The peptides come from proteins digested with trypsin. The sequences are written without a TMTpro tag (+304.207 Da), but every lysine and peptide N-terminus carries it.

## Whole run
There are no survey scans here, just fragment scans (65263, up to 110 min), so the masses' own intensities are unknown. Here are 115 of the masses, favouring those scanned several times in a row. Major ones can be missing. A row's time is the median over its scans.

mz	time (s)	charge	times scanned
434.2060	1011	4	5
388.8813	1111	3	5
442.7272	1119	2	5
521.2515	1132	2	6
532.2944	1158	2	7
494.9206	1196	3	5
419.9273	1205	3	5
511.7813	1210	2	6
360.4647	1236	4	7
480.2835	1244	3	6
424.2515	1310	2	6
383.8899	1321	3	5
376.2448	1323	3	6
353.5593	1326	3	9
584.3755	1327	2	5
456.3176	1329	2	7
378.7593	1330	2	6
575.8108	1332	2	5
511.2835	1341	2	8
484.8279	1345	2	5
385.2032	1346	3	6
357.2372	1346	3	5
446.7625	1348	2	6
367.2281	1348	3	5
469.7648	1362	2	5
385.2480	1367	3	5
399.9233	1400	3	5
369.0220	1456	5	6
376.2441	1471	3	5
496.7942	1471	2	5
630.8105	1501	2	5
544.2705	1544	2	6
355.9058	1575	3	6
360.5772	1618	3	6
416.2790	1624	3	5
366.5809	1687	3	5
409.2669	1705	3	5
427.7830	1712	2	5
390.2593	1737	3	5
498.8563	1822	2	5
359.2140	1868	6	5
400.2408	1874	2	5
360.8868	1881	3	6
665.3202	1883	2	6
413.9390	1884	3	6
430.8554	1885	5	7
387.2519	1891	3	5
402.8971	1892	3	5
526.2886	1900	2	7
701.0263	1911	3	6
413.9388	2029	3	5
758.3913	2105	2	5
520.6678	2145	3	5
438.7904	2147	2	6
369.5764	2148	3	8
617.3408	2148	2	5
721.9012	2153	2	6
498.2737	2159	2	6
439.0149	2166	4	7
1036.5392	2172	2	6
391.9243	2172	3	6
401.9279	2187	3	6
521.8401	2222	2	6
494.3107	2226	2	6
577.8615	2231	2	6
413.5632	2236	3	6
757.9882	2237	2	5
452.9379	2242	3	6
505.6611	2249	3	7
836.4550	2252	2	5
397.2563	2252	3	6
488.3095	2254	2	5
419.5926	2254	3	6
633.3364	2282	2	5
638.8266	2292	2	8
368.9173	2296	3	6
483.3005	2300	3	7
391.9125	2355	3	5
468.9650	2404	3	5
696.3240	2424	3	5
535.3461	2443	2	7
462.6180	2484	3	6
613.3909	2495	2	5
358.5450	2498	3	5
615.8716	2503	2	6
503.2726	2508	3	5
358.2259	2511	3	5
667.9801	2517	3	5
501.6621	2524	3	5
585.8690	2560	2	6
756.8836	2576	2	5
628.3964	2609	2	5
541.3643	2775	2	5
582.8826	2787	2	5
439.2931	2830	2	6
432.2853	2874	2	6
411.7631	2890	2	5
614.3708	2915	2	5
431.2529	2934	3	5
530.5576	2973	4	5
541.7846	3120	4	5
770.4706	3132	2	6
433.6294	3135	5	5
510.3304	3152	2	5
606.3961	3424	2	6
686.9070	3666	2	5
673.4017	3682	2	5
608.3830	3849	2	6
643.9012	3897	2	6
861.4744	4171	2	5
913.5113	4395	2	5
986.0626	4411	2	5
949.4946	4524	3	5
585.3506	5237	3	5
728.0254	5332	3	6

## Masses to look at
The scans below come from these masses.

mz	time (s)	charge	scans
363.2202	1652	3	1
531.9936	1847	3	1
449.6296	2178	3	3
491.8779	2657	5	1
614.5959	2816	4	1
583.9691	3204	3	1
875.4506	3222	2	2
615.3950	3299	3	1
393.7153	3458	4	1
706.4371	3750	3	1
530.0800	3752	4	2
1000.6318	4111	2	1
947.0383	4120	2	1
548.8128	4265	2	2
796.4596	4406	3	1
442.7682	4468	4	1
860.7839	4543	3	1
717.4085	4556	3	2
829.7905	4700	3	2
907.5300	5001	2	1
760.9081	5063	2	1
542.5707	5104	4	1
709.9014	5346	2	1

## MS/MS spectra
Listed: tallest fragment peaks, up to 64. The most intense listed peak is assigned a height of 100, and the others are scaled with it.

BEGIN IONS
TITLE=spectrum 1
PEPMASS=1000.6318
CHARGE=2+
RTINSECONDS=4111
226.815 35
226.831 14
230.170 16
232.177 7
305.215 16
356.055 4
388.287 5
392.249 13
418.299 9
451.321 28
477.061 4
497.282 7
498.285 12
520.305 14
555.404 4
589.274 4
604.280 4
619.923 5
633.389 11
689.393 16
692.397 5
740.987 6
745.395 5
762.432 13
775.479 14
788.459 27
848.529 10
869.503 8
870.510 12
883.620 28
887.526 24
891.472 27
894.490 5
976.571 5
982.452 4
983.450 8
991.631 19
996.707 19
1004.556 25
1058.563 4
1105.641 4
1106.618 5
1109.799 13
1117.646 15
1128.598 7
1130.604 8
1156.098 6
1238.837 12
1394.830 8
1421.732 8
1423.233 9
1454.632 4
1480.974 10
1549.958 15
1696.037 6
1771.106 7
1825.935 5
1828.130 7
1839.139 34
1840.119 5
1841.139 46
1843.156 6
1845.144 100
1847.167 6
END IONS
Proposed peptide: SQLEEIIKK
Match probability: 99%
Marked peaks:
305.215  tag ion
392.249  b1
451.321  y1
520.305  b2
555.404  y4^2+
619.923  y5^2+
633.389  b3
740.987  y7^2+
745.395  b4-NH3
762.432  b4
775.479  b8^2+
883.620  y2
891.472  b5
976.571  a6
991.631  precursor-H2O^2+
996.707  y3
1004.556  b6
1109.799  y4
1117.646  b7
1238.837  y5
1480.974  y7
1549.958  b8

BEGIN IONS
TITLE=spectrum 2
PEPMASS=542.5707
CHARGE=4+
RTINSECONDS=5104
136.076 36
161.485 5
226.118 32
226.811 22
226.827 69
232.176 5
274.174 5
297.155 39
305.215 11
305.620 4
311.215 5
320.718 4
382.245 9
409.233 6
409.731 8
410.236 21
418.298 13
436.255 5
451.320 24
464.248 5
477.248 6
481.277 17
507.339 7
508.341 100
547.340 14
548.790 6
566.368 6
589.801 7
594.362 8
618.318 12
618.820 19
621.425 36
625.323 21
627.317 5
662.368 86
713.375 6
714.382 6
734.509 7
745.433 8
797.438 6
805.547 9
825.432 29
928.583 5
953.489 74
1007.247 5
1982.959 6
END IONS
Proposed peptide: IEDYQPQALAILGK
Match probability: 99%
Marked peaks:
136.076  Y immonium
226.118  int(QP)
297.155  int(PQA)
305.215  tag ion
311.215  y3^2+
410.236  int(PQAL)
418.298  b1
451.320  y1
481.277  int(PQALA)
508.341  y2
547.340  b2
594.362  int(PQALAI)
621.425  y3
662.368  b3
734.509  y4
797.438  a4
805.547  y5
825.432  b4
953.489  b5

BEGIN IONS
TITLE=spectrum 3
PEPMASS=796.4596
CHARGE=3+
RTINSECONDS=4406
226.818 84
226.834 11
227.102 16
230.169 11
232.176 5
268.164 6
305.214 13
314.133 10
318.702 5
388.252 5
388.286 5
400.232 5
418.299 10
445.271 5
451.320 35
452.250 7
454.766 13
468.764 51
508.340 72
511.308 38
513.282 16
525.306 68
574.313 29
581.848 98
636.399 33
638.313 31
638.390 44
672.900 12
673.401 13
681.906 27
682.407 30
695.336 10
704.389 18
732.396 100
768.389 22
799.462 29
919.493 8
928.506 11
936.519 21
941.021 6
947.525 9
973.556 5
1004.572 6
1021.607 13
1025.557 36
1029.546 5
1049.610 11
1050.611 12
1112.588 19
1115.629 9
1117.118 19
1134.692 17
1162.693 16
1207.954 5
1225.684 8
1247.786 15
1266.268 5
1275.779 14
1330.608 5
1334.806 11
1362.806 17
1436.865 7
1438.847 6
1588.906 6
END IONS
Proposed peptide: RAEFQIIISPEYQGK
Match probability: 99%
Marked peaks:
227.102  int(PE)
305.214  tag ion
314.133  int(SPE)
318.702  y3^2+
400.232  y4^2+
451.320  y1
468.764  b5^2+
508.340  y2
513.282  y6^2+
525.306  b6^2+
581.848  b7^2+
636.399  y3
638.390  b8^2+
672.900  b9-H2O^2+
673.401  b9-H2O^2+ iso1
681.906  b9^2+
682.407  b9^2+ iso1
799.462  y4
919.493  b5-NH3
928.506  y5
936.519  b5
1021.607  a6
1025.557  y6
1049.610  b6
1050.611  b6 iso1
1112.588  y7
1134.692  a7
1162.693  b7
1247.786  a8
1275.779  b8
1334.806  a9
1362.806  b9
1588.906  b11

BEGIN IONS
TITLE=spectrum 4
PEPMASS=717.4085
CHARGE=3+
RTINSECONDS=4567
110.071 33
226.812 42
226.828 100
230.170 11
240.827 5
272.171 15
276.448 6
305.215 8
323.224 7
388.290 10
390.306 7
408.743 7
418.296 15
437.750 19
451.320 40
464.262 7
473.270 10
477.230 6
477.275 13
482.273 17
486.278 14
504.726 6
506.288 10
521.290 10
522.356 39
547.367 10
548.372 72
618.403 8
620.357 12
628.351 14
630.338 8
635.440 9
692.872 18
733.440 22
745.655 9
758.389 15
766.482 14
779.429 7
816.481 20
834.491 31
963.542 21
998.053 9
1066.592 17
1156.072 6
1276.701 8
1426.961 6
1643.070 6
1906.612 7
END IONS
Proposed peptide: SEVLTHIGNEMLAK
Match probability: 99%
Marked peaks:
110.071  H immonium
305.215  tag ion
451.320  y1
477.275  b6-H2O^2+
486.278  b6^2+
521.290  b2
522.356  y2
620.357  b3
628.351  b9^2+
635.440  y3
692.872  b10^2+
733.440  b4
758.389  b11^2+
766.482  y4
816.481  b5-H2O
834.491  b5
1066.592  y7

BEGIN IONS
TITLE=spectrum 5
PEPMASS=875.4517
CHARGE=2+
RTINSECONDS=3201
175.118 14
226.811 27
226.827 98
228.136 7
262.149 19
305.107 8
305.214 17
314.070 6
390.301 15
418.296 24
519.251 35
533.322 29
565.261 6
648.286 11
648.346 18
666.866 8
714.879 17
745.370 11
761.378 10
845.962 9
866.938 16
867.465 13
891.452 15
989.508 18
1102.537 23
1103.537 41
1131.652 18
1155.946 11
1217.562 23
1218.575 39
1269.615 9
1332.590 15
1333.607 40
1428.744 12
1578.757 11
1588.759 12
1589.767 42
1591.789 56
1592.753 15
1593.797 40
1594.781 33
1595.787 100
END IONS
Proposed peptide: IN(deam)DNQVIEGAESR
Match probability: 99%
Marked peaks:
175.118  y1
262.149  y2
305.214  tag ion
390.301  a1
418.296  b1
519.251  y5
533.322  b2
648.286  y6
648.346  b3
745.370  b4-NH3
761.378  y7
866.938  precursor-NH3^2+
989.508  b6
1102.537  y10
1217.562  y11
1332.590  y12

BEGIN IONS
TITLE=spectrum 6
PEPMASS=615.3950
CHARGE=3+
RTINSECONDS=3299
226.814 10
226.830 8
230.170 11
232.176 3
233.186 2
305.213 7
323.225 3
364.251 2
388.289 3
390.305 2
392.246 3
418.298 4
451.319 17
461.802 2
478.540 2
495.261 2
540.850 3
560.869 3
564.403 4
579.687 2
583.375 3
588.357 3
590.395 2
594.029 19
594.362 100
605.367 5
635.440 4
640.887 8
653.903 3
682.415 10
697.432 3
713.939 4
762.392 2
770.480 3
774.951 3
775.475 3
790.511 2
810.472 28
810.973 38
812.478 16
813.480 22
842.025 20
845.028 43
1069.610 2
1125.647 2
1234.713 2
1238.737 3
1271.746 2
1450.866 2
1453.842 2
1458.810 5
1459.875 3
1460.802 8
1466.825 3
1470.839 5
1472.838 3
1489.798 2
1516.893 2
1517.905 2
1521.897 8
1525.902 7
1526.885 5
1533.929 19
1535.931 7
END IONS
Proposed peptide: LTKEEAIK
Match probability: 90%
Marked peaks:
305.213  tag ion
390.305  a1
418.298  b1
451.319  y1
540.850  b4^2+
564.403  y2
605.367  b5^2+
635.440  y3
640.887  b6^2+
697.432  b7^2+
713.939  y7^2+

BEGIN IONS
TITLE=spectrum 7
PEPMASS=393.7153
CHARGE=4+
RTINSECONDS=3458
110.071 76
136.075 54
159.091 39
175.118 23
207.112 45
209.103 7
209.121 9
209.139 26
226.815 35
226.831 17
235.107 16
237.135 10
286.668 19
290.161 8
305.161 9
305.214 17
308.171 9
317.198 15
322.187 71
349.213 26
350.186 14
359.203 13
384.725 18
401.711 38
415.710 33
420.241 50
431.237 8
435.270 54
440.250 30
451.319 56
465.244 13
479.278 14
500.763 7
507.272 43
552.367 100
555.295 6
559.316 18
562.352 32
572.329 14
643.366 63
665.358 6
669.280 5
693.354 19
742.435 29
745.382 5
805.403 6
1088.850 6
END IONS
Proposed peptide: DSWHVAHIFR
Match probability: 99%
Marked peaks:
110.071  H immonium
159.091  W immonium
175.118  y1
209.103  int(AH)
209.139  int(HV-CO)
237.135  int(HV)
286.668  y4^2+
305.161  y2-NH3
305.214  tag ion
308.171  int(HVA)
322.187  y2
415.710  b4^2+
420.241  b1
435.270  y3
440.250  y7^2+
465.244  b5^2+
479.278  a2
500.763  b6^2+
507.272  b2
572.329  y4
643.366  y5
665.358  a3
693.354  b3
742.435  y6

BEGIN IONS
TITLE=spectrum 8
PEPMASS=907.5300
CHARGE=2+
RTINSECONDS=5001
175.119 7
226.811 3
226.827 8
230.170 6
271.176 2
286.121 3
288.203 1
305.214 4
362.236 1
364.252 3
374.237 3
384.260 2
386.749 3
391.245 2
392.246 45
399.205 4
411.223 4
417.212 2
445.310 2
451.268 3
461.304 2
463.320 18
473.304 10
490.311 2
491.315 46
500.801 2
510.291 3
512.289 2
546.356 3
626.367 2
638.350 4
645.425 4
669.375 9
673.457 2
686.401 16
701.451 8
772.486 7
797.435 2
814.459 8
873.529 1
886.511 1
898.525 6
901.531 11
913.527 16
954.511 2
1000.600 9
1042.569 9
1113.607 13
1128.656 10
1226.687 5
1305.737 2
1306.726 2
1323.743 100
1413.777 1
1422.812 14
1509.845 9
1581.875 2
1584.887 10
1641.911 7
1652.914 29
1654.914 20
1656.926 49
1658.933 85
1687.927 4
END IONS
Proposed peptide: SVPLAEVQPGMLLR
Match probability: 99%
Marked peaks:
175.119  y1
271.176  y2-NH3
286.121  int(PGM)
288.203  y2
305.214  tag ion
364.252  a1
384.260  y3-NH3
392.246  b1
399.205  int(PGML)
411.223  int(PLAE)
463.320  a2
473.304  b2-H2O
491.315  b2
510.291  int(PLAEV)
512.289  int(PGMLL)
638.350  int(PLAEVQ)
669.375  y6-NH3
673.457  a4
686.401  y6
701.451  b4
772.486  b5
797.435  y7-NH3
814.459  y7
898.525  precursor-H2O^2+
901.531  b6
913.527  y8
1000.600  b7
1042.569  y9
1113.607  y10
1128.656  b8
1226.687  y11
1305.737  y12-H2O
1306.726  y12-NH3
1323.743  y12
1413.777  b11
1422.812  y13

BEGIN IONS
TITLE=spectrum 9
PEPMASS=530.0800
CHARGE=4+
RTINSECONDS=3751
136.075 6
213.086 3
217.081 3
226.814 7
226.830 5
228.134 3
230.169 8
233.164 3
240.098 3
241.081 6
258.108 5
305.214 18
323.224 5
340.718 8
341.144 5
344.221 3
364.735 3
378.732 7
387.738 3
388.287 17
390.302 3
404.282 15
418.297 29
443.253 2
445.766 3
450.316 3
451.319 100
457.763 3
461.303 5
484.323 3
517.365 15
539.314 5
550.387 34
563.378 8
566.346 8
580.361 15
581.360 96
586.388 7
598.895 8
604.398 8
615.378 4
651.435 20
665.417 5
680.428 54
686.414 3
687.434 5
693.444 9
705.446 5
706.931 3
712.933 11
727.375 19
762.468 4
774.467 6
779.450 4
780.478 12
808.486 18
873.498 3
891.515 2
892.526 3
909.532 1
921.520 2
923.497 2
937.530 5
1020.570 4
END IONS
Proposed peptide: VLSTSEAKLEK
Match probability: 75%
Could also be: VLSTSEAKIEK 20%
Mass alone cannot separate the I and L versions.
Marked peaks (first sequence):
305.214  tag ion
404.282  b1
451.319  y1
517.365  b2
563.378  y4^2+
580.361  y2
586.388  b3-H2O
598.895  y5^2+
604.398  b3
687.434  b4-H2O
693.444  y3
705.446  b4
706.931  y7^2+
712.933  b8^2+
774.467  b5-H2O
921.520  b6

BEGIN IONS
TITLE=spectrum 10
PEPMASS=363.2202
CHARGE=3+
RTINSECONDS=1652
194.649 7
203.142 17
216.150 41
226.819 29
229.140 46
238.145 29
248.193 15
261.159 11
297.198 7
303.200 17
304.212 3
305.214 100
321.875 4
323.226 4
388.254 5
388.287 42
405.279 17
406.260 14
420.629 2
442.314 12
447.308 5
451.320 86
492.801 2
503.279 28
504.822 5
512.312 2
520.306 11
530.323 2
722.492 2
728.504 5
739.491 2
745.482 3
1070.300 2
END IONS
Proposed peptide: none found

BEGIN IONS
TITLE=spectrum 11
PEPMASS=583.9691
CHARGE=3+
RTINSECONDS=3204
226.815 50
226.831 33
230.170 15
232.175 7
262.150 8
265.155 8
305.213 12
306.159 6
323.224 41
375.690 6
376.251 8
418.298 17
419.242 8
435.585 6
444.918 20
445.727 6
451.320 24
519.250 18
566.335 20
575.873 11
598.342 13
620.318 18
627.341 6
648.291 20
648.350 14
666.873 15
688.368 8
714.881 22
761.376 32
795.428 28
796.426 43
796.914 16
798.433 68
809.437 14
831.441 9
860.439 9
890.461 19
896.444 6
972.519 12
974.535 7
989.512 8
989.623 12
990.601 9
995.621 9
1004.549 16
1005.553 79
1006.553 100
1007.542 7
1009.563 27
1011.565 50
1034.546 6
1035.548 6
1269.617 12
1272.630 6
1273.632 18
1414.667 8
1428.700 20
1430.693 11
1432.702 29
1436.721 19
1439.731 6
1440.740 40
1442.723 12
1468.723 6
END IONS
The same neutral mass as scan 5, at another charge and at about the same time. Shared peaks include that scan's b1, b3, b6, y2, y5, y6 and y7.
Proposed peptide: IN(deam)DNQVIEGAESR
Match probability: 85%
Could also be: other 15%
Marked peaks:
262.150  y2
305.213  tag ion
418.298  b1
519.250  y5
648.291  y6
648.350  b3
761.376  y7
860.439  y8
890.461  b5
989.512  b6

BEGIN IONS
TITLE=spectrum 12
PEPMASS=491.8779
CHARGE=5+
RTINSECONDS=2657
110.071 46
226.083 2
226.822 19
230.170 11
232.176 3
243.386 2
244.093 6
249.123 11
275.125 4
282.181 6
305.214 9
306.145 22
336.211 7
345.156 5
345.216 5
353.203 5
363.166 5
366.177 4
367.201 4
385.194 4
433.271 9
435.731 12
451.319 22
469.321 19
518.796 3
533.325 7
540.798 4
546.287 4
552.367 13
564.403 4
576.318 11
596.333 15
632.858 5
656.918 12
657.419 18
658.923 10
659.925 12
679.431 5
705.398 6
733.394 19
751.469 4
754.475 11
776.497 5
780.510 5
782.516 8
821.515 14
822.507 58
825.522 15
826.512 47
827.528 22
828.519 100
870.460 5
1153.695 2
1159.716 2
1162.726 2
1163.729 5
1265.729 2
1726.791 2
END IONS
Proposed peptide: QYHHPLAIHLDHHTK
Match probability: 99%
Marked peaks:
110.071  H immonium
282.181  int(PLA)
305.214  tag ion
336.211  y3-H2O^2+
345.216  y3^2+
366.177  int(HLD)
367.201  b3^2+
433.271  b1
435.731  b4^2+
451.319  y1
518.796  y6-H2O^2+
540.798  b6^2+
552.367  y2
576.318  b7^2+
596.333  b2
632.858  b8^2+
705.398  a3
733.394  b3
870.460  b4

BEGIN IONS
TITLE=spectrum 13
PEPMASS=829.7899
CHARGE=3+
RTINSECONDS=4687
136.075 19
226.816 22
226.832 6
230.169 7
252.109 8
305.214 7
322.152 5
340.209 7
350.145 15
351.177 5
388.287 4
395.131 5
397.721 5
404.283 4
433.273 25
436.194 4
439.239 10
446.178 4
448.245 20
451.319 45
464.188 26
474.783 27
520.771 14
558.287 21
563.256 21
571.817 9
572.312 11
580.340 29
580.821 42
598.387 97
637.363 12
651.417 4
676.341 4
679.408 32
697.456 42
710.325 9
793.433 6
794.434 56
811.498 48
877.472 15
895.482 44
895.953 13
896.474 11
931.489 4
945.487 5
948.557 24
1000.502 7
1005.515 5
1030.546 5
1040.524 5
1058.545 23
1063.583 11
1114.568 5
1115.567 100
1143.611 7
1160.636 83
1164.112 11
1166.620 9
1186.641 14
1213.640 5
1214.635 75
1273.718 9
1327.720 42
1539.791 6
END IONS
Proposed peptide: QFVDTYGVIPDHNVFK
Match probability: 99%
Marked peaks:
136.075  Y immonium
252.109  int(HN)
305.214  tag ion
350.145  int(PDH)
351.177  int(HNV)
433.273  b1
451.319  y1
464.188  int(PDHN)
474.783  y5^2+
563.256  int(PDHNV)
571.817  y7-H2O^2+
572.312  y7-NH3^2+
580.340  b2
580.821  y7^2+
598.387  y2
637.363  y8^2+
651.417  a3
679.408  b3
697.456  y3
710.325  int(PDHNVF)
794.434  b4
811.498  y4
877.472  b5-H2O
895.482  b5
895.953  b13^2+
945.487  b14^2+
948.557  y5
1030.546  a6
1058.545  b6
1063.583  y6
1115.567  b7
1143.611  y7-NH3
1160.636  y7
1186.641  a8
1214.635  b8
1273.718  y8
1327.720  b9
1539.791  b11

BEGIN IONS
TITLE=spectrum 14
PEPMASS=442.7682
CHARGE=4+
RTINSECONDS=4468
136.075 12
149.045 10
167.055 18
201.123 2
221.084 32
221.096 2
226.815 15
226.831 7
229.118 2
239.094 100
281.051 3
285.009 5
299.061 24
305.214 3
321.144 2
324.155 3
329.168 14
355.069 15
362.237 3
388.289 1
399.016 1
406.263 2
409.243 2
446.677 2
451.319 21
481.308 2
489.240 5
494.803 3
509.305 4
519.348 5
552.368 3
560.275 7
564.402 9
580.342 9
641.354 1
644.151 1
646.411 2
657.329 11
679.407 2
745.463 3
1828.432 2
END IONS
Proposed peptide: GFAVTPPELTK
Match probability: 90%
Marked peaks:
305.214  tag ion
362.237  b1
451.319  y1
481.308  a2
494.803  y6^2+
509.305  b2
552.368  y2
580.342  b3
679.407  b4

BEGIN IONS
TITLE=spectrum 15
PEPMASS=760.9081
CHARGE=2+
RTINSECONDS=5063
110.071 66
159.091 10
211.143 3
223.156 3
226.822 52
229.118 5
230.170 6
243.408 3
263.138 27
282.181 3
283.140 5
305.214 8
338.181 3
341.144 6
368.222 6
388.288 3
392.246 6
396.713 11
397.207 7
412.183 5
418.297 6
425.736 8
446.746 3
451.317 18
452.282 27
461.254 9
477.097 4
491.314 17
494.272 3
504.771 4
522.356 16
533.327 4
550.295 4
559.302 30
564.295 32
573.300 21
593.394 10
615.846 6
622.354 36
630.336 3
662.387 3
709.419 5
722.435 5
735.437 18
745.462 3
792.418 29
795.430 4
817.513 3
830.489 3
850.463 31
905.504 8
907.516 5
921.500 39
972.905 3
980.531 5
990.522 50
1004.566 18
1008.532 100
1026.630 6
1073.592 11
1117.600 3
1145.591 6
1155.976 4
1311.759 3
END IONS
Proposed peptide: SVMIDASHLPF
Match probability: 99%
Marked peaks:
110.071  H immonium
211.143  int(LP)
229.118  int(ID)
263.138  y2
305.214  tag ion
338.181  int(SHL)
392.246  b1
491.314  b2
564.295  b8-H2O^2+
573.300  b8^2+
622.354  b3
735.437  b4
850.463  b5
921.500  b6
980.531  a7
990.522  b7-H2O
1008.532  b7
1117.600  a8
1145.591  b8

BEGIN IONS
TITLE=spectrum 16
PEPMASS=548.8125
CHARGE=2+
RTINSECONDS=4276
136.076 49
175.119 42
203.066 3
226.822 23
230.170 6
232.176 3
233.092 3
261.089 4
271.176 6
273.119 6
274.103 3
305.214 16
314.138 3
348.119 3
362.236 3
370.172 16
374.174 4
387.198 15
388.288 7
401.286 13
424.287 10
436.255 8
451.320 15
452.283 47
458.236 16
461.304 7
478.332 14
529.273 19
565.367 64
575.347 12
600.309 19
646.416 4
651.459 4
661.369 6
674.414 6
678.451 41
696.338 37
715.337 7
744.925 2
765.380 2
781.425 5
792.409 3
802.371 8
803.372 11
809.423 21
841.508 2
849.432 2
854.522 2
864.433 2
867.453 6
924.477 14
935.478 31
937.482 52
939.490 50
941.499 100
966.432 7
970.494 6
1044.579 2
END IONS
Proposed peptide: unknown
Several fragments fit a peptide of similar m/z: FIIYSDAAAPDR, charge 3, m/z 548.30; its peaks: y1 175.119, y3 387.198, y4 458.236, y5 529.273, b2 565.367, y6 600.309, b3 678.451, y7 715.337, y8 802.371, b4 841.508

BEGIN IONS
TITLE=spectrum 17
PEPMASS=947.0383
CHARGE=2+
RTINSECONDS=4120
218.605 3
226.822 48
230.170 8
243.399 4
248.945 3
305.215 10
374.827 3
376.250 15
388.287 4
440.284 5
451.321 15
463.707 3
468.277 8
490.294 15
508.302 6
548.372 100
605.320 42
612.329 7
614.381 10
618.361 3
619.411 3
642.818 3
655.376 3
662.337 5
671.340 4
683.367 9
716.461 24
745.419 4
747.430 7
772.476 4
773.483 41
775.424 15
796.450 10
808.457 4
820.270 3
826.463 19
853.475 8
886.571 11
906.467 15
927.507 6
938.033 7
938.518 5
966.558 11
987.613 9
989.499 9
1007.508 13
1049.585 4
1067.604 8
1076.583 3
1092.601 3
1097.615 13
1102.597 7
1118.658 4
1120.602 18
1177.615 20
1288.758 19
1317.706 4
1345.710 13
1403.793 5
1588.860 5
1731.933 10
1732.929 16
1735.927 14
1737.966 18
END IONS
Proposed peptide: YGSAIGLTPDYK
Match probability: 99%
Marked peaks:
305.215  tag ion
440.284  a1
451.321  y1
468.277  b1
612.329  b3
614.381  y2
655.376  a4
683.367  b4
796.450  b5
808.457  y4-H2O
826.463  y4
853.475  b6
927.507  y5
938.033  precursor-H2O^2+
938.518  precursor-NH3^2+
966.558  b7
1049.585  b8-H2O
1067.604  b8
1097.615  y7

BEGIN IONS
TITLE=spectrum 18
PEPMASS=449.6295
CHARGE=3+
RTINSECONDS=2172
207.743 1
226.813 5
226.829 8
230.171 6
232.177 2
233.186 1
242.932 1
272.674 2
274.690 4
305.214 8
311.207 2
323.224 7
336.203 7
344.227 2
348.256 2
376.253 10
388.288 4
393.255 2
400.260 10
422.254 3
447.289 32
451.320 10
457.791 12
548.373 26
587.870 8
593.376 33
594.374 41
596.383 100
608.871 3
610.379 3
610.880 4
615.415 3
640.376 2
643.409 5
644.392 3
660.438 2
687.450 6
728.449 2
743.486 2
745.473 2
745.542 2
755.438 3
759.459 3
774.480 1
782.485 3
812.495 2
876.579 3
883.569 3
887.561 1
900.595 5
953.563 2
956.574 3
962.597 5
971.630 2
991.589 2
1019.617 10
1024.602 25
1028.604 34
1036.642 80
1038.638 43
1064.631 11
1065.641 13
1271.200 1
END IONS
Proposed peptide: AAPVRPK
Match probability: 98%
Marked peaks:
274.690  y2^2+
305.214  tag ion
344.227  y3-NH3^2+
348.256  a1
376.253  b1
400.260  b5^2+
447.289  b2
451.320  y1
548.373  y2
615.415  a4
643.409  b4
687.450  y3-NH3
782.485  b5-NH3
883.569  y5-NH3
900.595  y5
971.630  y6

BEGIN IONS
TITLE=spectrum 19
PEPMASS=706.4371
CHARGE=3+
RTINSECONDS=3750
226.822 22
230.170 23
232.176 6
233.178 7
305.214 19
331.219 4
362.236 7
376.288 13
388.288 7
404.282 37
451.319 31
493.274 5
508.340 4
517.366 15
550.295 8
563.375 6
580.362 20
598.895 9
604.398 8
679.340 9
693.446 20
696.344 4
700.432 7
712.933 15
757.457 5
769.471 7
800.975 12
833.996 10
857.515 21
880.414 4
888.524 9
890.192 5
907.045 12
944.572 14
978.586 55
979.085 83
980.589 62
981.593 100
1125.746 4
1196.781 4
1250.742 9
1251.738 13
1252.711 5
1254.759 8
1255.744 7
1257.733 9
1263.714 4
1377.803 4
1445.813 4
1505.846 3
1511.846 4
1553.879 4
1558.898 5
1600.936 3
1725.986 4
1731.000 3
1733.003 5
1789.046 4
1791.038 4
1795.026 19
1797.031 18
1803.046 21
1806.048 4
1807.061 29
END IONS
Proposed peptide: VLSTSEAKLEK
Match probability: 75%
Could also be: VLSTSEAKIEK 20%
Mass alone cannot separate the I and L versions.
Marked peaks (first sequence):
305.214  tag ion
376.288  a1
404.282  b1
451.319  y1
517.366  b2
563.375  y4^2+
580.362  y2
598.895  y5^2+
604.398  b3
693.446  y3
700.432  precursor-H2O^3+
712.933  b8^2+
757.457  y8^2+
769.471  b9^2+
800.975  y9^2+
833.996  b10^2+
857.515  y10^2+
1125.746  y4
1196.781  y5
1600.936  y9

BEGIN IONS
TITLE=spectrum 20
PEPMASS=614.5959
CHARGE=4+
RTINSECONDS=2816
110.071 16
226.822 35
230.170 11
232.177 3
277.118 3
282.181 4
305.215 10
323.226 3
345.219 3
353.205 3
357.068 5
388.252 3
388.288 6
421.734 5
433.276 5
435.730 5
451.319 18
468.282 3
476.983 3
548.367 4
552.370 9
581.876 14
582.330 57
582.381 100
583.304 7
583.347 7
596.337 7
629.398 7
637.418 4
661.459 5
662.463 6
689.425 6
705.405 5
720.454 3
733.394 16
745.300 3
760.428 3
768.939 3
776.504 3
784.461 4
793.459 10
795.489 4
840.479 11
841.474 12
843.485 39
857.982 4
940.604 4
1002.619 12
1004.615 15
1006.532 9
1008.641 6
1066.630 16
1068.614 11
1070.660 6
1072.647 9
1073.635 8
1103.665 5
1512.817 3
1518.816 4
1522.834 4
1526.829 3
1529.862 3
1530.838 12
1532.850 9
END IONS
The same neutral mass as scan 12, at another charge, but 3 min later. Shared peaks include that scan's b1, b2, b3, b4^2+, y1, y2 and y3^2+.
Proposed peptide: QYHHPLAIHLDHHTK
Match probability: 99%
Marked peaks:
110.071  H immonium
305.215  tag ion
345.219  y3^2+
433.276  b1
435.730  b4^2+
451.319  y1
552.370  y2
596.337  b2
689.425  y3
705.405  a3
733.394  b3
784.461  y11-H2O^2+
793.459  y11^2+

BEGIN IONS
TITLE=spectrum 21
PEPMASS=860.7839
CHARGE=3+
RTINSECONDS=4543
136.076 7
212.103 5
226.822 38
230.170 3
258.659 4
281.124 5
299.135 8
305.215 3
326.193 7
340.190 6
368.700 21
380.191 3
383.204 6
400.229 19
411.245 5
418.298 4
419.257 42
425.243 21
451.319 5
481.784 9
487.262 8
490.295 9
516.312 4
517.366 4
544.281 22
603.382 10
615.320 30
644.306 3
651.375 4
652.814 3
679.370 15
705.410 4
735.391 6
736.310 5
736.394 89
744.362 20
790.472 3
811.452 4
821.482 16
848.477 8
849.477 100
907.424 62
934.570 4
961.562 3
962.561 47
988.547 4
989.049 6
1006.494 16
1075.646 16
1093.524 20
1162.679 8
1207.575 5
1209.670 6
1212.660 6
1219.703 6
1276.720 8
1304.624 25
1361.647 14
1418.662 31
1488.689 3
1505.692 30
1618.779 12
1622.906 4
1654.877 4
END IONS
Proposed peptide: NPYGIILSGGPNSVYEAGSPQR
Match probability: 99%
Marked peaks:
136.076  Y immonium
212.103  int(PN)
281.124  int(PNS-H2O)
299.135  int(PNS)
305.215  tag ion
383.204  y3-NH3
400.229  y3
419.257  b1
487.262  y4
516.312  b2
544.281  y5
615.320  y6
644.306  y12-NH3^2+
651.375  a3
652.814  y12^2+
679.370  b3
736.394  b4
744.362  y7
821.482  a5
849.477  b5
907.424  y8
934.570  a6
962.561  b6
1006.494  y9
1075.646  b7
1093.524  y10
1162.679  b8
1207.575  y11
1219.703  b9
1276.720  b10
1304.624  y12
1361.647  y13
1418.662  y14
1505.692  y15
1618.779  y16

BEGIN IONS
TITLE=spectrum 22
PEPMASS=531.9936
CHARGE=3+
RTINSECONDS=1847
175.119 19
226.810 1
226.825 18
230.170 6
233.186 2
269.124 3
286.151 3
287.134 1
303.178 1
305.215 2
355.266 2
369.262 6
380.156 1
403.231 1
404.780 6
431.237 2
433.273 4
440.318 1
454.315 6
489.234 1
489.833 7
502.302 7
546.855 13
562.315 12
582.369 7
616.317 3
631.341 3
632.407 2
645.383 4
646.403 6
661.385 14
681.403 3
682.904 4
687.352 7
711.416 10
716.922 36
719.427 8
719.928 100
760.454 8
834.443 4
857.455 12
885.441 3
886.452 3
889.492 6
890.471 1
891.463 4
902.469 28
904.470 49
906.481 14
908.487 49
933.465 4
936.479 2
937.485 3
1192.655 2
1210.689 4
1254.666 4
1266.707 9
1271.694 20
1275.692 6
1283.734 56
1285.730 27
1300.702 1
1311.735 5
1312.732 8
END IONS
Proposed peptide: KAVANAQQR
Match probability: 90%
Marked peaks:
175.119  y1
286.151  y2-NH3
303.178  y2
305.215  tag ion
369.262  b1^2+
404.780  b2^2+
431.237  y3
454.315  b3^2+
489.833  b4^2+
546.855  b5^2+
582.369  b6^2+
616.317  y5
646.403  b7^2+
687.352  y6
857.455  y8

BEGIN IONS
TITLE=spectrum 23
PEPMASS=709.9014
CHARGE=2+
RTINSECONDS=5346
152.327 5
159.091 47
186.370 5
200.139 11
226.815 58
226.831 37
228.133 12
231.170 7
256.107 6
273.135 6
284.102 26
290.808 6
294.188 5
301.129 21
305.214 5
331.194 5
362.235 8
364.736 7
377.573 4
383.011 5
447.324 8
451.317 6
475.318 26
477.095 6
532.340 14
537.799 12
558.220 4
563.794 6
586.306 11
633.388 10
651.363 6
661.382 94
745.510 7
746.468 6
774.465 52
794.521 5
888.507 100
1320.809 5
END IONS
Proposed peptide: GIGEINWNLV
Match probability: 99%
Marked peaks:
159.091  W immonium
200.139  int(IN-CO)
228.133  int(IN)
231.170  y2
273.135  int(NW-CO)
301.129  int(NW)
305.214  tag ion
362.235  b1
447.324  a2
475.318  b2
532.340  b3
633.388  a4
661.382  b4
746.468  a5
774.465  b5
888.507  b6

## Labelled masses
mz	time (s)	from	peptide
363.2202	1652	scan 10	unlabelled
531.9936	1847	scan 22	KAVANAQQR
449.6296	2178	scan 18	AAPVRPK
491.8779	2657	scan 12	QYHHPLAIHLDHHTK
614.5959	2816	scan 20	QYHHPLAIHLDHHTK
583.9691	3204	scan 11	IN(deam)DNQVIEGAESR
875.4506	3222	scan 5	IN(deam)DNQVIEGAESR
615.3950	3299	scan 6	LTKEEAIK
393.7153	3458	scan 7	DSWHVAHIFR
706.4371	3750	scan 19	VLSTSEAKLEK (I or L uncertain)
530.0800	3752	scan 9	VLSTSEAKLEK (I or L uncertain)
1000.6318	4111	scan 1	SQLEEIIKK
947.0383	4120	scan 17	YGSAIGLTPDYK
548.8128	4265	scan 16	unlabelled
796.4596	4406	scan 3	RAEFQIIISPEYQGK
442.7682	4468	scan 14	GFAVTPPELTK
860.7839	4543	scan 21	NPYGIILSGGPNSVYEAGSPQR
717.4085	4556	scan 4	SEVLTHIGNEMLAK
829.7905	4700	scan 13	QFVDTYGVIPDHNVFK
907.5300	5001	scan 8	SVPLAEVQPGMLLR
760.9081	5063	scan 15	SVMIDASHLPF
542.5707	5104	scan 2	IEDYQPQALAILGK
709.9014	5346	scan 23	GIGEINWNLV